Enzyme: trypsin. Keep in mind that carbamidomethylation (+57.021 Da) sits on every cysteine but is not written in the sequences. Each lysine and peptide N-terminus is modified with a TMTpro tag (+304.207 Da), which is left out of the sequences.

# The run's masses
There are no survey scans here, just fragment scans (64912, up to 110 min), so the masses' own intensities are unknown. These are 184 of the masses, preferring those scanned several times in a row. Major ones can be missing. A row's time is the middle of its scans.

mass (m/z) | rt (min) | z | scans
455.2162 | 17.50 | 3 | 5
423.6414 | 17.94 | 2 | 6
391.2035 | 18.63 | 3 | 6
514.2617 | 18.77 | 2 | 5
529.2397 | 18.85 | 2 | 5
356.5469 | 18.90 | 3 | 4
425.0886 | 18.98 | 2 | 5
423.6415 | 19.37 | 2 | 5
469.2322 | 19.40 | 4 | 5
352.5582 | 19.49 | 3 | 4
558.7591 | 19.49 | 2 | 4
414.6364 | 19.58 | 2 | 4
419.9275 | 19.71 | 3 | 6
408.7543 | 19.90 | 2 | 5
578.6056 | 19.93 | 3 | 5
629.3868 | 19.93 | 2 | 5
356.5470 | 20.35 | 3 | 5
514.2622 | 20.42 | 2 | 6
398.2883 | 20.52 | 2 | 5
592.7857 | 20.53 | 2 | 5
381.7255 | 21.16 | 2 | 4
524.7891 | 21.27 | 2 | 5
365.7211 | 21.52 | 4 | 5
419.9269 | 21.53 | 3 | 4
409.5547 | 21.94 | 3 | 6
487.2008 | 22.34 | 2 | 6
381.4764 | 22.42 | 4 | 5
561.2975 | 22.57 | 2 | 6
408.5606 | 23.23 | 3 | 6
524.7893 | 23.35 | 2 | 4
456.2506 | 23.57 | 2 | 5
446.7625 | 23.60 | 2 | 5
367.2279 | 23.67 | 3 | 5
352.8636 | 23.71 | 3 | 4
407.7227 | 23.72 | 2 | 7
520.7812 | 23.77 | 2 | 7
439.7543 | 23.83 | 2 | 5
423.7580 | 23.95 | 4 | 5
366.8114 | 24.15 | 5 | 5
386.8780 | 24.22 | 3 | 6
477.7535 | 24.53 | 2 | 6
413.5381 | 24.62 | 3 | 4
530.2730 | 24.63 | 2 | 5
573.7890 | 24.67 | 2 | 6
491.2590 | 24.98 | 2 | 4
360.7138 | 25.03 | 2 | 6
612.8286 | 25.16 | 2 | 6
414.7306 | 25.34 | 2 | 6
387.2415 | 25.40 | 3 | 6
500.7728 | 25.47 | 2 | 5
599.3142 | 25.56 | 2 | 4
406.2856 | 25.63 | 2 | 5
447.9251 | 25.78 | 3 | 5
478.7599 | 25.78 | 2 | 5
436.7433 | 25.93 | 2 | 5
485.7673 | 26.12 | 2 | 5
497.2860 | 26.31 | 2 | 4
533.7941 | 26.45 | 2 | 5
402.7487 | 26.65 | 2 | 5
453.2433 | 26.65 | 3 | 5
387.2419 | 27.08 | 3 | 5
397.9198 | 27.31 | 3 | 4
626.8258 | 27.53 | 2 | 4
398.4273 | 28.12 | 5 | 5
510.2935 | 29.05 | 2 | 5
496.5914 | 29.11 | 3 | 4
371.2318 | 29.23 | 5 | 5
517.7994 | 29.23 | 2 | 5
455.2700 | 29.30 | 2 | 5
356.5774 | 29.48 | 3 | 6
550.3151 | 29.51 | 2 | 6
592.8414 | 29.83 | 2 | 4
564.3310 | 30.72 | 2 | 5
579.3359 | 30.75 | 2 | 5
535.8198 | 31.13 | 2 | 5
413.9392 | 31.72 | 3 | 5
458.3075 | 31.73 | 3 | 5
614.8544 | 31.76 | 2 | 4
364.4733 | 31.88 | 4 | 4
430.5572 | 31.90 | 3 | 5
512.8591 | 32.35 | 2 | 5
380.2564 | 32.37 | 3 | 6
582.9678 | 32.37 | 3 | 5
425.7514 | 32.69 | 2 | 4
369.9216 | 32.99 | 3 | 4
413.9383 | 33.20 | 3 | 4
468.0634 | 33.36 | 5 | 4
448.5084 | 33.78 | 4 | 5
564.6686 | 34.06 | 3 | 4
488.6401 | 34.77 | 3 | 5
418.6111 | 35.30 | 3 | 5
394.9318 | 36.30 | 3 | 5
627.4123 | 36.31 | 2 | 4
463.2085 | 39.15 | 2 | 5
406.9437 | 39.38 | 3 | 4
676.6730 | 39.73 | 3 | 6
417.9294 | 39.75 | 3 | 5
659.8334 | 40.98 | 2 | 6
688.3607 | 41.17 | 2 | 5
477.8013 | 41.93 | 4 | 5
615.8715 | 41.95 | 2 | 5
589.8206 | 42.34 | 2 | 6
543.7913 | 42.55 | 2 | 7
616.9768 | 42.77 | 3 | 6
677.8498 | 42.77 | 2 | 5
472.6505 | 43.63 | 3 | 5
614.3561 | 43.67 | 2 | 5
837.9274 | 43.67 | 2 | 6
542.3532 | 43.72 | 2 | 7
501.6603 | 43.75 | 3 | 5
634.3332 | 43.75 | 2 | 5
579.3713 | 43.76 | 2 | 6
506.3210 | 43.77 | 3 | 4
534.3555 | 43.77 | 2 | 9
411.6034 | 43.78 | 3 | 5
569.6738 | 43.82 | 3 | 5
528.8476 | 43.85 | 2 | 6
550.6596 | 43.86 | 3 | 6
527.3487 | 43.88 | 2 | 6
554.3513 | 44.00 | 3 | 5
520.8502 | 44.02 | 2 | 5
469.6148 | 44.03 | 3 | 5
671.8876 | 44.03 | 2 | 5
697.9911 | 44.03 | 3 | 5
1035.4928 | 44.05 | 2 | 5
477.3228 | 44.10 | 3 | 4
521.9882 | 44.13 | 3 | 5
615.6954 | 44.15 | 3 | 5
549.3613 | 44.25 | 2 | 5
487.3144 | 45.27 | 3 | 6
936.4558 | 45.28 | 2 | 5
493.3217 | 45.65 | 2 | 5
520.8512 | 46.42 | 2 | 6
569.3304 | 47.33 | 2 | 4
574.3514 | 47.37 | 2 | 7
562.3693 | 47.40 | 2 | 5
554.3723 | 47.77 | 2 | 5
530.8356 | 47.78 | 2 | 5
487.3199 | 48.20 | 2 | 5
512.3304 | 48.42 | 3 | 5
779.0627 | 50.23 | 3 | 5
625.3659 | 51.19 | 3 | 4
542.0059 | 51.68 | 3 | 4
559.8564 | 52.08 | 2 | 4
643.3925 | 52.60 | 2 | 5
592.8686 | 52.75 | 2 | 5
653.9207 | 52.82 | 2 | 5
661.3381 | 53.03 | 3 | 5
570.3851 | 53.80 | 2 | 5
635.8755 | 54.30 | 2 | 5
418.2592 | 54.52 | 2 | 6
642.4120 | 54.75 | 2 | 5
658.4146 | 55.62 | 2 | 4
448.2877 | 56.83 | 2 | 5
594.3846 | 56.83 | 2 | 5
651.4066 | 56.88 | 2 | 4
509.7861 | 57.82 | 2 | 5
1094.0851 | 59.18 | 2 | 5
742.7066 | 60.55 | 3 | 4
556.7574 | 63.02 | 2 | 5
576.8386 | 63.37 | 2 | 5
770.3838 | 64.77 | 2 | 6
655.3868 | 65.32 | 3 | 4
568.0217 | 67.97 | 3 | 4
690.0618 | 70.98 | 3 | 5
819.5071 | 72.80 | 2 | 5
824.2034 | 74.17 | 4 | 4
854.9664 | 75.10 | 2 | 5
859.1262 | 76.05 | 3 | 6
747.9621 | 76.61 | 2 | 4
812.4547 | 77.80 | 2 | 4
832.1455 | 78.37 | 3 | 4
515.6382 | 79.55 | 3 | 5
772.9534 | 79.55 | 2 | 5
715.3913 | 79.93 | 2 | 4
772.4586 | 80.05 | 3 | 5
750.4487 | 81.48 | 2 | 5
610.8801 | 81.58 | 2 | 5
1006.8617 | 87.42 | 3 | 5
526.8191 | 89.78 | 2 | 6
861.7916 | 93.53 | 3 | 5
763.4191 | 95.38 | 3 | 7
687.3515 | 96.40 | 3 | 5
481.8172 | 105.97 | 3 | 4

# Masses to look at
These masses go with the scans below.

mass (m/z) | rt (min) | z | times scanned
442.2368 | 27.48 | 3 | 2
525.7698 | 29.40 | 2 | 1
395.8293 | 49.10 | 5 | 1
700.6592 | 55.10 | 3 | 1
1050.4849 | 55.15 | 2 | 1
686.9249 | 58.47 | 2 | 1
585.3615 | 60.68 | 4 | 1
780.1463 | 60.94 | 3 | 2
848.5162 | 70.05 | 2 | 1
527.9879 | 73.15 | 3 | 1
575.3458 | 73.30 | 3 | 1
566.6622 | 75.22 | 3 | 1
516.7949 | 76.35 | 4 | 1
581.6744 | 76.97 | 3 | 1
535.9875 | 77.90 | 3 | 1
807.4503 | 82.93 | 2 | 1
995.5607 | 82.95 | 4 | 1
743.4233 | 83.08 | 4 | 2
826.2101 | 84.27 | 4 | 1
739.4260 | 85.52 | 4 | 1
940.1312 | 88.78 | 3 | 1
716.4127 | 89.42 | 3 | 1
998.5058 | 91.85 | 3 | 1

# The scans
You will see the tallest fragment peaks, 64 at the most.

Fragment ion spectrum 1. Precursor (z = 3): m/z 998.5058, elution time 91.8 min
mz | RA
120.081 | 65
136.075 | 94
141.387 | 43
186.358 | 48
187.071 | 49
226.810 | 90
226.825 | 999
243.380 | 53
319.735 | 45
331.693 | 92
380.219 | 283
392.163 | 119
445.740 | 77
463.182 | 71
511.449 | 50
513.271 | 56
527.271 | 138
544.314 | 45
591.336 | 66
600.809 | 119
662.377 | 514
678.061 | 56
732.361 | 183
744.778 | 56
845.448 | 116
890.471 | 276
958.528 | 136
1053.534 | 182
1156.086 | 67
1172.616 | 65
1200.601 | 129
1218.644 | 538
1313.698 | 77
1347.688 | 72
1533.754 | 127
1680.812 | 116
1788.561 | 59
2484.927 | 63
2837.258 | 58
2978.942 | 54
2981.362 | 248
Assignments:
- y6, 732.36
- y7, 845.45
- y8, 958.53
- y10, 1218.64
- y11, 1347.69
- y13, 1533.75
- y14, 1680.81
- b3, 591.34
- b4, 662.38
- b6, 890.47
- b7, 1053.53
- b8, 1200.60
- int GE, 187.07
- int PMY, 392.16
- int FGEE, 463.18
- imm(F), 120.08
- imm(Y), 136.08
Plausible peptides:
1) GQTAPMYFLFGEEPYLLNQSVER (0.99)

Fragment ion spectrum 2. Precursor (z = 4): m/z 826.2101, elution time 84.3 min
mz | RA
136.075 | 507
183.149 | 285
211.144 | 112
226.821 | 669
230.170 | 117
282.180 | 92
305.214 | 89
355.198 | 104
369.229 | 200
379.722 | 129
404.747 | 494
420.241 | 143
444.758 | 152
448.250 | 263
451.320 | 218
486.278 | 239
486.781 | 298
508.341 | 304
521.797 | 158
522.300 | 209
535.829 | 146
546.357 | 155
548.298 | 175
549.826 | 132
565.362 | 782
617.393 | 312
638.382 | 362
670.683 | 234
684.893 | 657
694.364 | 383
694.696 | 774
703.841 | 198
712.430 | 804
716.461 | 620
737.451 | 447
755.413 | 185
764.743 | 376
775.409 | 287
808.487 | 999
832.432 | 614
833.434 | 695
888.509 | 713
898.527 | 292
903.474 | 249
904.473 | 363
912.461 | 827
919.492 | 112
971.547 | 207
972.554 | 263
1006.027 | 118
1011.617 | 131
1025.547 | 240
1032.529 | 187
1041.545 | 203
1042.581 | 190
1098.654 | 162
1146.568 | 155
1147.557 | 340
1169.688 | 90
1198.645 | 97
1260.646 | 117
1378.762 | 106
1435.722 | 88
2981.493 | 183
Assignments:
- y1, 451.32
- y2, 508.34
- y3, 565.36
- y4, 712.43
- y6, 898.53
- y7, 1011.62
- b1, 420.24
- b5, 912.46
- b6, 1025.55
- b9++, 703.84
- b12+++, 670.68
- b13+++, 694.36
- y10-NH3++, 638.38
- b13-NH3++, 1032.53
- int APL, 282.18
- imm(Y), 136.08
- intact tag, 305.21
- b13+++ isotope, 694.70
Plausible peptides:
1) DYTLDIHDENGKAPLLSVFGGK (0.99)
Probably mixed in: YGIVAYASSLDQAGPMVSSVR, charge 3, m/z 825.77; its peaks: y4 448.25, b4 737.45, y7 775.41, b5 808.49, y8 832.43, y9 903.47, b6 971.55

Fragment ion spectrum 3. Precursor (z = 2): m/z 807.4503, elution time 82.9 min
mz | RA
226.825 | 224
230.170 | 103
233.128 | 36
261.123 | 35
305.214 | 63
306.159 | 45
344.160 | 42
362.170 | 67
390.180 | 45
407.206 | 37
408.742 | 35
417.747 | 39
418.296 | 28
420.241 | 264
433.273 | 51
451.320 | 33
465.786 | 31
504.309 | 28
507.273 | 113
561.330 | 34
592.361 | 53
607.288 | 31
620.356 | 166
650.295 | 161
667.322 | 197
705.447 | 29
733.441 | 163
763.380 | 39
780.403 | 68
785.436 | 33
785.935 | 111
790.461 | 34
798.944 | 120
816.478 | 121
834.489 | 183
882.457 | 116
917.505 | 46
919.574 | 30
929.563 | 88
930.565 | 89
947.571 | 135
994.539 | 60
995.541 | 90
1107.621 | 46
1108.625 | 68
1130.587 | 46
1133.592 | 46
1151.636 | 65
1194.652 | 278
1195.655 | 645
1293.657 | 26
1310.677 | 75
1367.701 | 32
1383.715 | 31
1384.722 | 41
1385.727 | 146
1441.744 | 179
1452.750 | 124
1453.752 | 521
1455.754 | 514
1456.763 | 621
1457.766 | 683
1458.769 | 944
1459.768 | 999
Assignments:
- y2, 306.16
- y3, 407.21
- y5, 667.32
- y6, 780.40
- y8, 994.54
- y9, 1107.62
- y10, 1194.65
- b1, 420.24
- b2, 507.27
- b3, 620.36
- b4, 733.44
- b5, 834.49
- b6, 947.57
- y3-NH3, 390.18
- y5-NH3, 650.30
- y6-NH3, 763.38
- b5-H2O, 816.48
- b6-H2O, 929.56
- a3, 592.36
- a4, 705.45
- a6, 919.57
- int PYT-H2O, 344.16
- int PYT, 362.17
- intact tag, 305.21
- b6-H2O isotope, 930.57
Plausible peptides:
1) DSLLTLPYTMR (0.99)

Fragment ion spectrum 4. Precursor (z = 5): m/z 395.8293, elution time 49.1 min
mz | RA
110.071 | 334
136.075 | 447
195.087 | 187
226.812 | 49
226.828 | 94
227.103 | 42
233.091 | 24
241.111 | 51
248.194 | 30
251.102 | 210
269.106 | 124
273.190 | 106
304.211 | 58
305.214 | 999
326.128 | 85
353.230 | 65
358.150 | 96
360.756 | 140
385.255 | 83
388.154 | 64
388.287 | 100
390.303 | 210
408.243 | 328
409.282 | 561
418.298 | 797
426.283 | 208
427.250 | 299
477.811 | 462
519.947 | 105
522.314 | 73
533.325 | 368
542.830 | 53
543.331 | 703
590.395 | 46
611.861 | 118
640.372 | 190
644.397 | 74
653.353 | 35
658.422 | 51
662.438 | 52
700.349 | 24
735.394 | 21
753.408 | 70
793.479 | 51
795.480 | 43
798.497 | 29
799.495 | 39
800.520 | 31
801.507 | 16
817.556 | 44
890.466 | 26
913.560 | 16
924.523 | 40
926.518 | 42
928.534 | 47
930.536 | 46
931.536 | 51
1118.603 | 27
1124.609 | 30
Assignments:
- y2++, 304.21
- y3++, 360.76
- y4, 817.56
- y4++, 409.28
- y4+++, 273.19
- y5++, 477.81
- y6++, 543.33
- y7++, 611.86
- y7+++, 408.24
- y8++, 640.37
- y8+++, 427.25
- y10+++, 519.95
- b1, 418.30
- b2, 533.33
- b4, 753.41
- b5, 890.47
- y2-NH3, 590.40
- b4-H2O, 735.39
- a1, 390.30
- int GH, 195.09
- int HM-CO, 241.11
- int HM, 269.11
- int GHM, 326.13
- int YGH, 358.15
- imm(H), 110.07
- imm(Y), 136.08
- intact tag, 305.21
Plausible peptides:
1) LDYGHMHPIRK (0.99)

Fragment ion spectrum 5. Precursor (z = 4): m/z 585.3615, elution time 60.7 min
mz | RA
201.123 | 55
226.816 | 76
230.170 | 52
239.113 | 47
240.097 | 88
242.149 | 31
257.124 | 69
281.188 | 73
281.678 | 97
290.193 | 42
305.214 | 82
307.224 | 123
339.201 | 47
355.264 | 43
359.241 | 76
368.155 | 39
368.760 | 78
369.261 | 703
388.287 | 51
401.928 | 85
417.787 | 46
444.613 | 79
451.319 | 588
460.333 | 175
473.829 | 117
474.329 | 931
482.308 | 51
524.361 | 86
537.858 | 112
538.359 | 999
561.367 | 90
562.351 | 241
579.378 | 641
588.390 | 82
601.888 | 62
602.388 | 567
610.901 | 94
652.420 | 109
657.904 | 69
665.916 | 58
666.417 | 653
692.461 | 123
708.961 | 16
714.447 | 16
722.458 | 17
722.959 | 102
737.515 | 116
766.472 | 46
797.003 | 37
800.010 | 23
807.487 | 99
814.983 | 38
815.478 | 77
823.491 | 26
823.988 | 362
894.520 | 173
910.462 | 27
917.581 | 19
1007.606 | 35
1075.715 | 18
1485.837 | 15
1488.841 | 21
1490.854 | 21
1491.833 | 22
Assignments:
- y1, 451.32
- y2, 579.38
- y2++, 290.19
- y3, 692.46
- y4, 807.49
- y5, 894.52
- y6, 1007.61
- b1, 737.52
- b1++, 369.26
- b2++, 417.79
- b3++, 474.33
- b4, 1075.72
- b4++, 538.36
- b5++, 602.39
- b6++, 666.42
- b7++, 722.96
- b8++, 766.47
- b9++, 823.99
- y2-H2O, 561.37
- y2-NH3, 562.35
- y2-NH3++, 281.68
- b6-NH3++, 657.90
- b7-NH3++, 714.45
- b9-H2O++, 814.98
- b9-NH3++, 815.48
- int LS, 201.12
- int IQ, 242.15
- int QQ, 257.12
- int PIQ, 339.20
- intact tag, 305.21
Plausible peptides:
1) KPIQQQLSDIQK (0.99)

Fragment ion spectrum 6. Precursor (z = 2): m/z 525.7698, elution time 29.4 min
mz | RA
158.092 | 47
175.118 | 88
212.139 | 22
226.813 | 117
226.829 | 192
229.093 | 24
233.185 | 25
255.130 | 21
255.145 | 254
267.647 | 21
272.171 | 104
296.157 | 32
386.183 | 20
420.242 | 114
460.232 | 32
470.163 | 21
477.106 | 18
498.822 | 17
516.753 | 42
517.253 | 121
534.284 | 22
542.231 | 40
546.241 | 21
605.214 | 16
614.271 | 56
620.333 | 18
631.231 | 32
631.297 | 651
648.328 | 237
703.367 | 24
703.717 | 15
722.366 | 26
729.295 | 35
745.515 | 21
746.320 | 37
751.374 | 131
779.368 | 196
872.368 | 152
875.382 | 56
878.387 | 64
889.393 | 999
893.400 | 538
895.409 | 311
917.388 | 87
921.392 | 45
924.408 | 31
Assignments:
- y1, 175.12
- y2, 272.17
- y4, 460.23
- y5, 517.25
- y6, 631.30
- b1, 420.24
- b2, 534.28
- b4, 648.33
- b5, 779.37
- y1-NH3, 158.09
- y2-NH3, 255.15
- y3-NH3, 386.18
- y6-NH3, 614.27
- a4, 620.33
- a5, 751.37
- int NGG, 229.09
Plausible peptides:
1) DNGGMPR (0.99)

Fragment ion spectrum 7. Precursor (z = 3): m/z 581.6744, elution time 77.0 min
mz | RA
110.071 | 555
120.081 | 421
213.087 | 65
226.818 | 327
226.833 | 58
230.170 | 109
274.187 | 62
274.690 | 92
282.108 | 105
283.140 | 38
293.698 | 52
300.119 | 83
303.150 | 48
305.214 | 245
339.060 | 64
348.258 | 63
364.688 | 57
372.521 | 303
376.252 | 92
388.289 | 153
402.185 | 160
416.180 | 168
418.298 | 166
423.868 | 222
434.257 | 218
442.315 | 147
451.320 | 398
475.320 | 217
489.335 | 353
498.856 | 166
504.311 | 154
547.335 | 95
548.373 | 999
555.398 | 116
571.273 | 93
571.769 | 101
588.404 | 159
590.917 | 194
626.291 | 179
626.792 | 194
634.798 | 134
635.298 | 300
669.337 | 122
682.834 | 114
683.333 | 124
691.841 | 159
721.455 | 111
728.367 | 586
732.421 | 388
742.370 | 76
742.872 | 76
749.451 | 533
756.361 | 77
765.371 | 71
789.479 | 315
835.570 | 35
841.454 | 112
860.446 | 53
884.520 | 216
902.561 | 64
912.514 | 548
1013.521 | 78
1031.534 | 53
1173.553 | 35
Assignments:
- y2, 274.19
- y6, 728.37
- y6++, 364.69
- y7, 841.45
- b2, 475.32
- b3, 588.40
- b5, 789.48
- b6, 902.56
- intact tag, 305.21
Plausible peptides:
1) GLISNILPNNEVR (0.45)
2) GLISNIIPNNEVR (0.45)
These differ only by I and L, which have the same mass.

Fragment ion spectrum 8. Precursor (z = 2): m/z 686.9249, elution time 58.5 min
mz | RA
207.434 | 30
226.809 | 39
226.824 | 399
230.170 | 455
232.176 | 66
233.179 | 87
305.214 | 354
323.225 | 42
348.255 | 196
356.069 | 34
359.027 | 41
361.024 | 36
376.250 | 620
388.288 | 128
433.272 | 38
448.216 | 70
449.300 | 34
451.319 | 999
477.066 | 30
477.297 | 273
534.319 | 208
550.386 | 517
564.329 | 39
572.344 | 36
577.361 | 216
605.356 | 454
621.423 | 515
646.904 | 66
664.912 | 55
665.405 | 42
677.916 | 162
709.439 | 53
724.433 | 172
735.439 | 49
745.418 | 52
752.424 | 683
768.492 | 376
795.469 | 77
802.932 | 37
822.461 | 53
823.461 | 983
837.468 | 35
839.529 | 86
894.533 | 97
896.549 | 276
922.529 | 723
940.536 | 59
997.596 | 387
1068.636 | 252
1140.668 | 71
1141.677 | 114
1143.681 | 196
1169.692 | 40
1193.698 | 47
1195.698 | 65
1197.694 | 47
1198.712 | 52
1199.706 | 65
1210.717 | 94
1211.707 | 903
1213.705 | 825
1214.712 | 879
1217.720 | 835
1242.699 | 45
Assignments:
- y1, 451.32
- y2, 550.39
- y3, 621.42
- y4, 768.49
- y5, 839.53
- y6, 896.55
- y7, 997.60
- b1, 376.25
- b2, 477.30
- b3, 534.32
- b4, 605.36
- b5, 752.42
- b6, 823.46
- b7, 922.53
- a1, 348.26
- a2, 449.30
- a4, 577.36
- a5, 724.43
- a6, 795.47
- a7, 894.53
- parent-H2O++, 677.92
- intact tag, 305.21
Plausible peptides:
1) ATGAFAVK (0.99)

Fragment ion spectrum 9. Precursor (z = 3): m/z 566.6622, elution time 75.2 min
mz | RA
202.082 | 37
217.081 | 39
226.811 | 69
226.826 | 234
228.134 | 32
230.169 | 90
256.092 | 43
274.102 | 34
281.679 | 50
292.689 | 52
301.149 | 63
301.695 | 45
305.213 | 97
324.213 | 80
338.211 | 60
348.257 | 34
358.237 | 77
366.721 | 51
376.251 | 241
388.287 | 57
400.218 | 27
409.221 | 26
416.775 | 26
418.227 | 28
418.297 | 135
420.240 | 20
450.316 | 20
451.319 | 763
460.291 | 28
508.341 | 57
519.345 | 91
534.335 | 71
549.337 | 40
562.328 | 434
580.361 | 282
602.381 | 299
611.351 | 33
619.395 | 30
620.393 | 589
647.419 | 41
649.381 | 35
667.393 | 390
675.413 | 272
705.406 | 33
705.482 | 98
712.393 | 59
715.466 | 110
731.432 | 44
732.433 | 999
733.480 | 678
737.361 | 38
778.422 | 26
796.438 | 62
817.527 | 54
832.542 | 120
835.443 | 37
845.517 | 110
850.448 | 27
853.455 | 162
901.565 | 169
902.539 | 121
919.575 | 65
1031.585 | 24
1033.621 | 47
Assignments:
- y1, 451.32
- y2, 580.36
- y3, 667.39
- y4, 796.44
- y5, 853.46
- b1, 376.25
- b2, 562.33
- b3, 675.41
- b4, 732.43
- b5, 845.52
- b6, 902.54
- b7, 1031.59
- y2-H2O++, 281.68
- y3-H2O, 649.38
- y4-H2O, 778.42
- y5-H2O, 835.44
- y5-H2O++, 418.23
- a1, 348.26
- a2, 534.34
- a3, 647.42
- a5, 817.53
- int ES, 217.08
- int GLG, 228.13
- int GES-H2O, 256.09
- int GES, 274.10
- intact tag, 305.21
Plausible peptides:
1) AWLGLGESEK (0.99)

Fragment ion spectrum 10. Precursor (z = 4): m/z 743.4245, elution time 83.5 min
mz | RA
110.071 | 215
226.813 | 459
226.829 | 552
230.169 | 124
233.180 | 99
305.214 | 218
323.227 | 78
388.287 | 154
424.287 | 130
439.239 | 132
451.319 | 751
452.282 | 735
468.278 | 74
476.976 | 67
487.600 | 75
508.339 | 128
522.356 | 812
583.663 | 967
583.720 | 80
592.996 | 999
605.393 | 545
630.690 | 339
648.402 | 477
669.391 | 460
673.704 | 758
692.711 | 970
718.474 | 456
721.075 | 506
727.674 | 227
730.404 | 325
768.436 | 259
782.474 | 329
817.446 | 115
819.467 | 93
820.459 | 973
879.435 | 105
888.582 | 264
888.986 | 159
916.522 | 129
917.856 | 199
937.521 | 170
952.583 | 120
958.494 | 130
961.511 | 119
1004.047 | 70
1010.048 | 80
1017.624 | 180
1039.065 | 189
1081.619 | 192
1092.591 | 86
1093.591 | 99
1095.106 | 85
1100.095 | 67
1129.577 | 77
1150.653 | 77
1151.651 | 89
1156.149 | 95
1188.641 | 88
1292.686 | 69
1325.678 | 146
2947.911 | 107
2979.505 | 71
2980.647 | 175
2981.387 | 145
Assignments:
- y1, 451.32
- y2, 522.36
- y3, 669.39
- y4, 782.47
- y6, 952.58
- y7, 1081.62
- b1, 452.28
- b3, 648.40
- b7, 1092.59
- b9++, 820.46
- b10++, 888.99
- b10+++, 593.00
- b11+++, 630.69
- b12++, 1010.05
- b12+++, 673.70
- b13+++, 692.71
- b14++, 1095.11
- b14+++, 730.40
- b15++, 1151.65
- y3-CH4SO, 605.39
- y4-CH4SO, 718.47
- y6-CH4SO, 888.58
- y6-NH3++, 468.28
- y7-CH4SO, 1017.62
- a1, 424.29
- imm(H), 110.07
- intact tag, 305.21
- b7 isotope, 1093.59
Plausible peptides:
1) FPVISEDKDHIEGILM[+15.9949]AK (0.99)

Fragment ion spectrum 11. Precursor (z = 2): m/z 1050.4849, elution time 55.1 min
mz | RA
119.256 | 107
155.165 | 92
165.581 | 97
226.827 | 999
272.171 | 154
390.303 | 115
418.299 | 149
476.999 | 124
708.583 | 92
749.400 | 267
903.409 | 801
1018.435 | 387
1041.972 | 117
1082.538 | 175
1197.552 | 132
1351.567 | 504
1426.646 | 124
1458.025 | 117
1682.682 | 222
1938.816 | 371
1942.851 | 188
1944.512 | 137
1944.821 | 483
Assignments:
- y2, 272.17
- y8, 903.41
- y9, 1018.44
- y12, 1351.57
- y15, 1682.68
- b1, 418.30
- b4, 749.40
- b7, 1082.54
- b8, 1197.55
- a1, 390.30
- parent-NH3++, 1041.97
Plausible peptides:
1) LSEDAFDDQCTGANPR (0.90)

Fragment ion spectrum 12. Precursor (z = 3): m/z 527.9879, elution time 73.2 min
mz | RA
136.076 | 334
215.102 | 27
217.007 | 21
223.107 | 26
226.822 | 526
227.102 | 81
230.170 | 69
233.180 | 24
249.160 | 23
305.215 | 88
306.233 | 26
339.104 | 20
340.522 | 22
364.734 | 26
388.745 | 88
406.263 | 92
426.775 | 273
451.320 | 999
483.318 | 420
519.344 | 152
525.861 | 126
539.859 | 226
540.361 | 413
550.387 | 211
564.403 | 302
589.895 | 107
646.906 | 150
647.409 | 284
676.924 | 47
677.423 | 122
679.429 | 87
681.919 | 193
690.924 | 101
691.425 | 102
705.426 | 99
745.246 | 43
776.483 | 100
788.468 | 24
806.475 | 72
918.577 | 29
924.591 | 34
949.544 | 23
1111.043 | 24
Assignments:
- y1, 451.32
- y2, 550.39
- y3, 679.43
- y4, 776.48
- y4++, 388.75
- b1, 406.26
- b2, 519.34
- b3, 705.43
- b4, 806.48
- b4-H2O, 788.47
- a3, 677.42
- intact tag, 305.22
Plausible peptides:
1) TLWTPEVK (0.99)

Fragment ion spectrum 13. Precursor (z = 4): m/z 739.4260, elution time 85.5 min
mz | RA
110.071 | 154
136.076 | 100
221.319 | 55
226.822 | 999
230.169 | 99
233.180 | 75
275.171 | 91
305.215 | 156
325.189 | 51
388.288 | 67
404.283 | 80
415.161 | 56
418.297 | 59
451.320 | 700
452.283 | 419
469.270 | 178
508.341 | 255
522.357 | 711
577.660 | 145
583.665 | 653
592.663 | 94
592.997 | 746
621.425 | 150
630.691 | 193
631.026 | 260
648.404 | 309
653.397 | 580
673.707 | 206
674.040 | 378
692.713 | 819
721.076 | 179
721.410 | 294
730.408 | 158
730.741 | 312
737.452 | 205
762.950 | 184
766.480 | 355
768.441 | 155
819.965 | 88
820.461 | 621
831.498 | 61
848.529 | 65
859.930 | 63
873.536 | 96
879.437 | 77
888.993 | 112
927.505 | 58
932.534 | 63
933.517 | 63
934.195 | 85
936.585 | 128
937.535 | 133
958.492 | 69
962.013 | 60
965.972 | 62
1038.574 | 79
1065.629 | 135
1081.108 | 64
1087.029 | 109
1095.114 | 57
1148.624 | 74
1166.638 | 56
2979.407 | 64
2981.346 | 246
Against scan 10, the neutral mass is about 15.99 Da lighter. Recurring here: scan 10's b10+++, b11+++, b12+++, b13+++, b14++, b14+++, y1 and y2. Shifted by that mass: scan 10's y3 to 653.40, y4 to 766.48, y6 to 936.59, y7 to 1065.63.
Assignments:
- y1, 451.32
- y2, 522.36
- y3, 653.40
- y4, 766.48
- y6, 936.59
- y7, 1065.63
- b1, 452.28
- b3, 648.40
- b8++, 762.95
- b9++, 820.46
- b10++, 888.99
- b10+++, 593.00
- b11+++, 630.69
- b12+++, 673.71
- b13++, 1038.57
- b13+++, 692.71
- b14++, 1095.11
- b14+++, 730.41
- imm(H), 110.07
- intact tag, 305.22
- b11+++ isotope, 631.03
- b12+++ isotope, 674.04
- b14+++ isotope, 730.74
Plausible peptides:
1) FPVISEDKDHIEGILMAK (0.99)

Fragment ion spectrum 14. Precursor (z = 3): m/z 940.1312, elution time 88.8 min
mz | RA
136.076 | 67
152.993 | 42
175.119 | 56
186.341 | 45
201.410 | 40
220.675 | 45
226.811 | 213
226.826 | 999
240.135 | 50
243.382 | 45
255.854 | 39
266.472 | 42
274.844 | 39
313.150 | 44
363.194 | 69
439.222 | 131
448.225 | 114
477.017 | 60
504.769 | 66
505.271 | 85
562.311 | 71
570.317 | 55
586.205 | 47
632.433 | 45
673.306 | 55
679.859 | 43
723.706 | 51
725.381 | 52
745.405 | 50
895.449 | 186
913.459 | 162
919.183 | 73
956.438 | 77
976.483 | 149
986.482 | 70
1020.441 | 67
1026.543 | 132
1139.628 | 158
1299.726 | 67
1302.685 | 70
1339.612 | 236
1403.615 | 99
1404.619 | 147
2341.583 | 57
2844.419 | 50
Assignments:
- y1, 175.12
- y7, 1020.44
- y11, 1403.62
- b2, 562.31
- b3, 725.38
- b5, 913.46
- b6, 1026.54
- b7, 1139.63
- b8, 1302.69
- y5-CH4SO, 673.31
- y7-CH4SO, 956.44
- y11-CH4SO, 1339.61
- b5-H2O, 895.45
- int PSQ, 313.15
- imm(Y), 136.08
- y11 isotope, 1404.62
Plausible peptides:
1) QEYTSLLYIPSQAPWDM[+15.9949]WNR (0.90)

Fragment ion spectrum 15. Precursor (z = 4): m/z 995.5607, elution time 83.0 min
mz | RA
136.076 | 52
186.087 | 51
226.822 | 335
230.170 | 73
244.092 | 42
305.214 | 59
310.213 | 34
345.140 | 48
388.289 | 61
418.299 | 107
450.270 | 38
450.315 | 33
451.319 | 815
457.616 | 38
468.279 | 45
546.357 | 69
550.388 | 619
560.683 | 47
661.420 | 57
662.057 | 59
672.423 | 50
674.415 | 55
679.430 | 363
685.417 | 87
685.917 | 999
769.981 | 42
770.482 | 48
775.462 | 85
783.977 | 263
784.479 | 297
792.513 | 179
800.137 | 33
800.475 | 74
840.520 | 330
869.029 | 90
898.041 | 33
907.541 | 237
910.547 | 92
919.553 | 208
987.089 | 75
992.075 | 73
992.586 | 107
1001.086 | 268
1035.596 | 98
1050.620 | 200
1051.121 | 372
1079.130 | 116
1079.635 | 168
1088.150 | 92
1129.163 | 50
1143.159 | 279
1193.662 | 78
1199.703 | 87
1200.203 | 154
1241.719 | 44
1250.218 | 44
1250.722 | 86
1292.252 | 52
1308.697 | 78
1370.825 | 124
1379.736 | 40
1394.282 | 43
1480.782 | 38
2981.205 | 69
Assignments:
- y1, 451.32
- y2, 550.39
- y3, 679.43
- y4, 792.51
- y5, 907.54
- y6, 1035.60
- y8, 1193.66
- y9, 1308.70
- y10, 1379.74
- y11, 1480.78
- b1, 418.30
- b2, 546.36
- b3, 674.42
- b4, 775.46
- b6, 1370.83
- b6++, 685.92
- b8++, 783.98
- b9++, 840.52
- b10++, 869.03
- b11++, 919.55
- b12++, 1001.09
- b13++, 1050.62
- b14++, 1079.13
- b15++, 1143.16
- b16++, 1199.70
- b17++, 1250.22
- y3-H2O, 661.42
- b11-H2O++, 910.55
- b12-H2O++, 992.08
- b17-NH3++, 1241.72
- int GQ, 186.09
- int QD, 244.09
- int PVI, 310.21
- int TQD, 345.14
- int PVIGT, 468.28
- imm(Y), 136.08
- intact tag, 305.21
- b8++ isotope, 784.48
- b12-H2O++ isotope, 992.59
- b13++ isotope, 1051.12
- b14++ isotope, 1079.64
- b16++ isotope, 1200.20
- b17++ isotope, 1250.72
Plausible peptides:
1) LQQTYKPVIGTYVGQITTADGTQDLEVK (0.99)

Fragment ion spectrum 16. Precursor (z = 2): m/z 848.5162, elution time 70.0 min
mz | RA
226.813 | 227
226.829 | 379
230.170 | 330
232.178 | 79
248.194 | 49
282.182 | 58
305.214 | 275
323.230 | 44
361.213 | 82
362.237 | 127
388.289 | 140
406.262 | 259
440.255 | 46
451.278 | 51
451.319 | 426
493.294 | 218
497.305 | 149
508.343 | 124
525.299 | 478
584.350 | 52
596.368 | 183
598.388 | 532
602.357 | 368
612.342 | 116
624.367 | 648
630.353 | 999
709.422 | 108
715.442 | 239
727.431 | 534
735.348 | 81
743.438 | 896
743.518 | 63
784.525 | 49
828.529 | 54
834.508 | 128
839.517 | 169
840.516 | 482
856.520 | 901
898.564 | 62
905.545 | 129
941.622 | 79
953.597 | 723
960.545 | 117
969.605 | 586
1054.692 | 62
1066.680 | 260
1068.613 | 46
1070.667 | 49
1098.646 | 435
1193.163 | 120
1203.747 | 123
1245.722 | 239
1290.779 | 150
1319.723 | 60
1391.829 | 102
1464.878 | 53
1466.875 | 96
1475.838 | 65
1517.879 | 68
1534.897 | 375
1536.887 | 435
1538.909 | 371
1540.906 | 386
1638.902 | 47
Assignments:
- y1, 451.32
- y2, 598.39
- y3, 727.43
- y4, 840.52
- y5, 953.60
- y6, 1066.68
- y7, 1203.75
- y8, 1290.78
- b1, 406.26
- b2, 493.29
- b3, 630.35
- b4, 743.44
- b5, 856.52
- b6, 969.61
- b7, 1098.65
- b8, 1245.72
- y3-H2O, 709.42
- b3-H2O, 612.34
- a3, 602.36
- a4, 715.44
- a5, 828.53
- parent-H2O++, 839.52
- intact tag, 305.21
Plausible peptides:
1) TSHILIEFK (0.99)

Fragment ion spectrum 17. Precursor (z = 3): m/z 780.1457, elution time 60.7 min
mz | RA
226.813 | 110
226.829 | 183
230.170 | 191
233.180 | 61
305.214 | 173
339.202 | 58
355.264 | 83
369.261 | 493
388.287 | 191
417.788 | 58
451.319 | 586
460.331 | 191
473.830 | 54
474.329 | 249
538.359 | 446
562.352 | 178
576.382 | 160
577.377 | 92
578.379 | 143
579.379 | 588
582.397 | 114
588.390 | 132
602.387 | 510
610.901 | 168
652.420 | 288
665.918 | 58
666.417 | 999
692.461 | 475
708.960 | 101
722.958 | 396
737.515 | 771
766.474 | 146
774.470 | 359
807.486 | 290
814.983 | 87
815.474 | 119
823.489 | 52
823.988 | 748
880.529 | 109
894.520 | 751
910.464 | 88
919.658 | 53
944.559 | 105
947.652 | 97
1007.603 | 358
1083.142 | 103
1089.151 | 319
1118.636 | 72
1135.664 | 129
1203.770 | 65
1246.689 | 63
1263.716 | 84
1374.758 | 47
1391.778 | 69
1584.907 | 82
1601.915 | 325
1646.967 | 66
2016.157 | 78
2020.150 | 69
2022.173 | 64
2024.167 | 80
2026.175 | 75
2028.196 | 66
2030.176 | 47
The same neutral mass as scan 5, in a different charge state and at about the same time. Shared peaks include that scan's b8++, b9++, y1, y2, y3, y4, y5 and y6.
Assignments:
- y1, 451.32
- y2, 579.38
- y3, 692.46
- y4, 807.49
- y5, 894.52
- y6, 1007.60
- y7, 1135.66
- y8, 1263.72
- y9, 1391.78
- y11, 1601.92
- b1, 737.52
- b1++, 369.26
- b2++, 417.79
- b3, 947.65
- b3++, 474.33
- b4++, 538.36
- b5, 1203.77
- b5++, 602.39
- b6++, 666.42
- b7++, 722.96
- b8++, 766.47
- b9, 1646.97
- b9++, 823.99
- b10++, 880.53
- b11++, 944.56
- y2-NH3, 562.35
- y7-NH3, 1118.64
- y8-NH3, 1246.69
- y9-NH3, 1374.76
- b9-H2O++, 814.98
- b9-NH3++, 815.47
- a3, 919.66
- parent-NH3+++, 774.47
- int PIQ, 339.20
- intact tag, 305.21
Plausible peptides:
1) KPIQQQLSDIQK (0.99)

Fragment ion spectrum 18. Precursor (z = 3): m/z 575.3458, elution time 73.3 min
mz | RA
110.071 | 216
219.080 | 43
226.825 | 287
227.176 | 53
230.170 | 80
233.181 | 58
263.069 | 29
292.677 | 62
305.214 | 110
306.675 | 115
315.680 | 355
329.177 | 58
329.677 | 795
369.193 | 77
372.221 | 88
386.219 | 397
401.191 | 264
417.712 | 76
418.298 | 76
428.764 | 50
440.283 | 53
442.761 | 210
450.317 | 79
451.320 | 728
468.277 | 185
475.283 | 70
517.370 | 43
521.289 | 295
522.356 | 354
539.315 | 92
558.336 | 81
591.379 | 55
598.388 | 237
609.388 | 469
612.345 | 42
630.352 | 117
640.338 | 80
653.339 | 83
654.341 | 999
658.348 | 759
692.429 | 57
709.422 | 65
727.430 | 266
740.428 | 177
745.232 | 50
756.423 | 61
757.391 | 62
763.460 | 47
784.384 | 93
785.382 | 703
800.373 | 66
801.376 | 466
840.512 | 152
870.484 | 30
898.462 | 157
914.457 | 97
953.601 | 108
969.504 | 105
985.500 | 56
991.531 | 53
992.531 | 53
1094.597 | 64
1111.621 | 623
Against scan 16, the neutral mass is about 28.00 Da heavier. Recurring here: that scan's y1, y2, y3, y4 and y5. Moved by the same mass: that scan's b2 to 521.29, b3 to 658.35.
Assignments:
- y1, 451.32
- y2, 598.39
- y3, 727.43
- y4, 840.51
- y5, 953.60
- b2, 521.29
- b3, 658.35
- b3++, 329.68
- b4++, 386.22
- b5++, 442.76
- y3-H2O, 709.42
- b3-H2O, 640.34
- a3, 630.35
- imm(H), 110.07
- intact tag, 305.21
Plausible peptides:
1) TS[+27.9949]HILIEFK (0.55)
2) T[+27.9949]SHILIEFK (0.35)
The site of the modification is ambiguous.

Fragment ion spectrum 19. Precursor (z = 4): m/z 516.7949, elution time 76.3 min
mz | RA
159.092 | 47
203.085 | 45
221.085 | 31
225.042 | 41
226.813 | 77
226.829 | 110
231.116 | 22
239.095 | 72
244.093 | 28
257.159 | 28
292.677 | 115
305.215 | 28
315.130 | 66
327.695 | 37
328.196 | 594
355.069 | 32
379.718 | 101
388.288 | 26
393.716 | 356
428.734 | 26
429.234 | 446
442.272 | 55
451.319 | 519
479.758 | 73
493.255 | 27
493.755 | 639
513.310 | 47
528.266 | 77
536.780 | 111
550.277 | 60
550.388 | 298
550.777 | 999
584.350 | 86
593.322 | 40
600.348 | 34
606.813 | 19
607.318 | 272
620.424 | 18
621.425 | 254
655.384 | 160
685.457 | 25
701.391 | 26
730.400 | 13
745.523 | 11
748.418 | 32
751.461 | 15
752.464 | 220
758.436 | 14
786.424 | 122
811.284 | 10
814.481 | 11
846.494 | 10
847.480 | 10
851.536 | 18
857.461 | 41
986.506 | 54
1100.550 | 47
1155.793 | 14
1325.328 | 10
Assignments:
- y1, 451.32
- y2, 550.39
- y3, 621.43
- y4, 752.46
- y5, 851.54
- b1, 442.27
- b2, 513.31
- b2++, 257.16
- b3, 584.35
- b3++, 292.68
- b4, 655.38
- b4++, 328.20
- b5, 786.42
- b5++, 393.72
- b6, 857.46
- b6++, 429.23
- b7, 986.51
- b7++, 493.76
- b8, 1100.55
- b8++, 550.78
- b9++, 607.32
- int AM, 203.09
- int VM, 231.12
- int EN, 244.09
- int AEN, 315.13
- intact tag, 305.22
Plausible peptides:
1) HAAAMAENIVMAVK (0.99)

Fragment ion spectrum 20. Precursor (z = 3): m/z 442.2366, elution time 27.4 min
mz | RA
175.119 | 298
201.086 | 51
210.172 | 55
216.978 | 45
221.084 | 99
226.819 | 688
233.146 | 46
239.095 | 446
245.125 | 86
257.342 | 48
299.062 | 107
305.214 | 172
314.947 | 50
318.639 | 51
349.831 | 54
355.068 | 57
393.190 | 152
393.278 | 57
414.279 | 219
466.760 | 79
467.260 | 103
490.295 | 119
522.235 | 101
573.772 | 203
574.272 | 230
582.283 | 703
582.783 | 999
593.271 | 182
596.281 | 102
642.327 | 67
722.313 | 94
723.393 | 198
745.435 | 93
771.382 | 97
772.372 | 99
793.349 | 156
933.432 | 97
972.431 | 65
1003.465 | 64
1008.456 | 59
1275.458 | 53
Assignments:
- y1, 175.12
- y3, 393.19
- y4, 522.24
- y5, 593.27
- y6, 722.31
- y7, 793.35
- b6++, 466.76
- y2-NH3, 245.13
- intact tag, 305.21
Plausible peptides:
1) ARAEAEMSR (0.99)

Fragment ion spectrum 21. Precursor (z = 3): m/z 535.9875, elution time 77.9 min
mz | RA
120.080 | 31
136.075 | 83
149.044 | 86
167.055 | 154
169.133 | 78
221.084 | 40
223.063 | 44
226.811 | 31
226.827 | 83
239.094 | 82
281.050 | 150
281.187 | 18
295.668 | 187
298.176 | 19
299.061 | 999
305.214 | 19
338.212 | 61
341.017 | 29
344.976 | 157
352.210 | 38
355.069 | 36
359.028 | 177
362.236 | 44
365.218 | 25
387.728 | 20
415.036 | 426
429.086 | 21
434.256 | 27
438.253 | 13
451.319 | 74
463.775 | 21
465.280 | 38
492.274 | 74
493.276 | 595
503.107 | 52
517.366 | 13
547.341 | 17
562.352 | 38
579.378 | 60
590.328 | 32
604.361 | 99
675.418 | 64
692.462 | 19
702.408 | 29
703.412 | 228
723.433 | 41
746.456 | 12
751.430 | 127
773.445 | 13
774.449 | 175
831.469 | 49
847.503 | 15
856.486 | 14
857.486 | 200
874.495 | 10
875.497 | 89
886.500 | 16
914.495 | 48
Assignments:
- y1, 451.32
- y2, 579.38
- y3, 692.46
- b1, 434.26
- b2, 547.34
- b3, 604.36
- b4, 751.43
- b5, 914.50
- y2-NH3, 562.35
- a4, 723.43
- a5, 886.50
- imm(F), 120.08
- imm(Y), 136.08
- intact tag, 305.21
Plausible peptides:
1) ELGFYLQK (0.90)

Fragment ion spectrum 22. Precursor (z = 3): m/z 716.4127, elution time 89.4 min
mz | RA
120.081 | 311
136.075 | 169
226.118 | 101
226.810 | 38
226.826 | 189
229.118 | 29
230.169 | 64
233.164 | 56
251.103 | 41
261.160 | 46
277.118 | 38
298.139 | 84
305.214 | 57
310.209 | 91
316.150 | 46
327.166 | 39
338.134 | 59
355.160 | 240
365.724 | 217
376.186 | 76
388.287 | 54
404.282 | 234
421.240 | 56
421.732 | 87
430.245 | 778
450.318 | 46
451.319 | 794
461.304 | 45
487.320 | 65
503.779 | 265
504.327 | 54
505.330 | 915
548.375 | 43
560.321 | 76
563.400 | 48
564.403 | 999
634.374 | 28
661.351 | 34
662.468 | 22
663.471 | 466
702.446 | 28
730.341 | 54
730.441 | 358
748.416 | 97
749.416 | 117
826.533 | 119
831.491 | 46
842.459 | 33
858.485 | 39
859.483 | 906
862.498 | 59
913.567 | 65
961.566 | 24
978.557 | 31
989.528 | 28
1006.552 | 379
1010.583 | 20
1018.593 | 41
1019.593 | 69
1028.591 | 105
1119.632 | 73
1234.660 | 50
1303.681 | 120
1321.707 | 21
Assignments:
- y1, 451.32
- y2, 564.40
- y3, 663.47
- y4, 826.53
- y5, 913.57
- y6, 1028.59
- b1, 404.28
- b2, 505.33
- b4, 730.44
- b5, 859.48
- b6, 1006.55
- b7, 1119.63
- b8, 1234.66
- y6-H2O, 1010.58
- b2-H2O, 487.32
- b5-NH3, 842.46
- b6-NH3, 989.53
- b9-H2O, 1303.68
- a4, 702.45
- a5, 831.49
- a6, 978.56
- int PQ, 226.12
- int LD, 229.12
- int FL-CO, 233.16
- int SY, 251.10
- int FL, 261.16
- int EF, 277.12
- int LDS-H2O, 298.14
- int LDS, 316.15
- int TPQ, 327.17
- int PQE, 355.16
- int FLD, 376.19
- int PQEFLD, 730.34
- imm(F), 120.08
- imm(Y), 136.08
- intact tag, 305.21
Plausible peptides:
1) VTPQEFLDSYVLK (0.99)

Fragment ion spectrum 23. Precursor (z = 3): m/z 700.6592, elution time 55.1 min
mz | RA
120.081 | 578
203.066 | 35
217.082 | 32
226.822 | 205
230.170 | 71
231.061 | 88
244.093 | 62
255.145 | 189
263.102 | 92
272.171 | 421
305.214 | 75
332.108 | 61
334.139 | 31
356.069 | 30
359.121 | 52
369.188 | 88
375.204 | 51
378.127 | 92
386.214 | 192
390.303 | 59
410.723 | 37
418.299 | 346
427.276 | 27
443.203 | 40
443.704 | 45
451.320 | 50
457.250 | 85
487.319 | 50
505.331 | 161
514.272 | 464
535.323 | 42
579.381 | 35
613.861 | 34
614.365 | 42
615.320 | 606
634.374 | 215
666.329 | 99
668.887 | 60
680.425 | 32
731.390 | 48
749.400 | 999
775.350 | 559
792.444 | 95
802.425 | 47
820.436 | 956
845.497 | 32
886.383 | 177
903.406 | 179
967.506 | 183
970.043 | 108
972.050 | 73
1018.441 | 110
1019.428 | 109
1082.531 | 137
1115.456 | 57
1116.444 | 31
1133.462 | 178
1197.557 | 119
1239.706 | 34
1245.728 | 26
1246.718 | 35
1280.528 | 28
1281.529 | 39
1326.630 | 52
Same neutral mass as scan 11, at another charge and at about the same time. Recurring here: scan 11's b1, b4, b7, b8, y2, y8 and y9.
Assignments:
- y2, 272.17
- y3, 386.21
- y4, 457.25
- y5, 514.27
- y6, 615.32
- y7, 775.35
- y8, 903.41
- y9, 1018.44
- y10, 1133.46
- y11, 1280.53
- b1, 418.30
- b2, 505.33
- b3, 634.37
- b4, 749.40
- b5, 820.44
- b6, 967.51
- b7, 1082.53
- b8, 1197.56
- y2-NH3, 255.15
- y3-NH3, 369.19
- y8-NH3, 886.38
- y8-H2O++, 443.20
- y10-H2O, 1115.46
- y10-NH3, 1116.44
- b2-H2O, 487.32
- b4-H2O, 731.39
- b5-H2O, 802.43
- a1, 390.30
- a5, 792.44
- int DD-CO, 203.07
- int SE, 217.08
- int DD, 231.06
- int DQ, 244.09
- int FD, 263.10
- int SED, 332.11
- int DAF, 334.14
- int DDQ, 359.12
- int FDD, 378.13
- imm(F), 120.08
- intact tag, 305.21
- y8-H2O++ isotope, 443.70
- y11 isotope, 1281.53
Plausible peptides:
1) LSEDAFDDQCTGANPR (0.99)

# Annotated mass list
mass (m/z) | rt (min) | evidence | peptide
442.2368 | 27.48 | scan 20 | ARAEAEMSR
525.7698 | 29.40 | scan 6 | DNGGMPR
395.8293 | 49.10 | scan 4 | LDYGHMHPIRK
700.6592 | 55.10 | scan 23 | LSEDAFDDQCTGANPR
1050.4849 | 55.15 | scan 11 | LSEDAFDDQCTGANPR
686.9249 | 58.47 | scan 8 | ATGAFAVK
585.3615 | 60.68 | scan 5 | KPIQQQLSDIQK
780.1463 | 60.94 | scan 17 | KPIQQQLSDIQK
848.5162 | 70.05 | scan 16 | TSHILIEFK
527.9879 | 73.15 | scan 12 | TLWTPEVK
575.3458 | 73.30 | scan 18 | TS[+27.9949]HILIEFK (site uncertain)
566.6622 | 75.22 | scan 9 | AWLGLGESEK
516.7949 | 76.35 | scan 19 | HAAAMAENIVMAVK
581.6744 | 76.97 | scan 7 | GLISNILPNNEVR (I or L uncertain)
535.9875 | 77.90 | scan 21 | ELGFYLQK
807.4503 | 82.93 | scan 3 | DSLLTLPYTMR
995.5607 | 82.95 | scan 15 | LQQTYKPVIGTYVGQITTADGTQDLEVK
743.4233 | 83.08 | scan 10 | FPVISEDKDHIEGILM[+15.9949]AK
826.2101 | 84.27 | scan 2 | DYTLDIHDENGKAPLLSVFGGK
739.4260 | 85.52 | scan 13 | FPVISEDKDHIEGILMAK
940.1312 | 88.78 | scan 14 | QEYTSLLYIPSQAPWDM[+15.9949]WNR
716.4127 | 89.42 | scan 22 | VTPQEFLDSYVLK
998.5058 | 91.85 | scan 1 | GQTAPMYFLFGEEPYLLNQSVER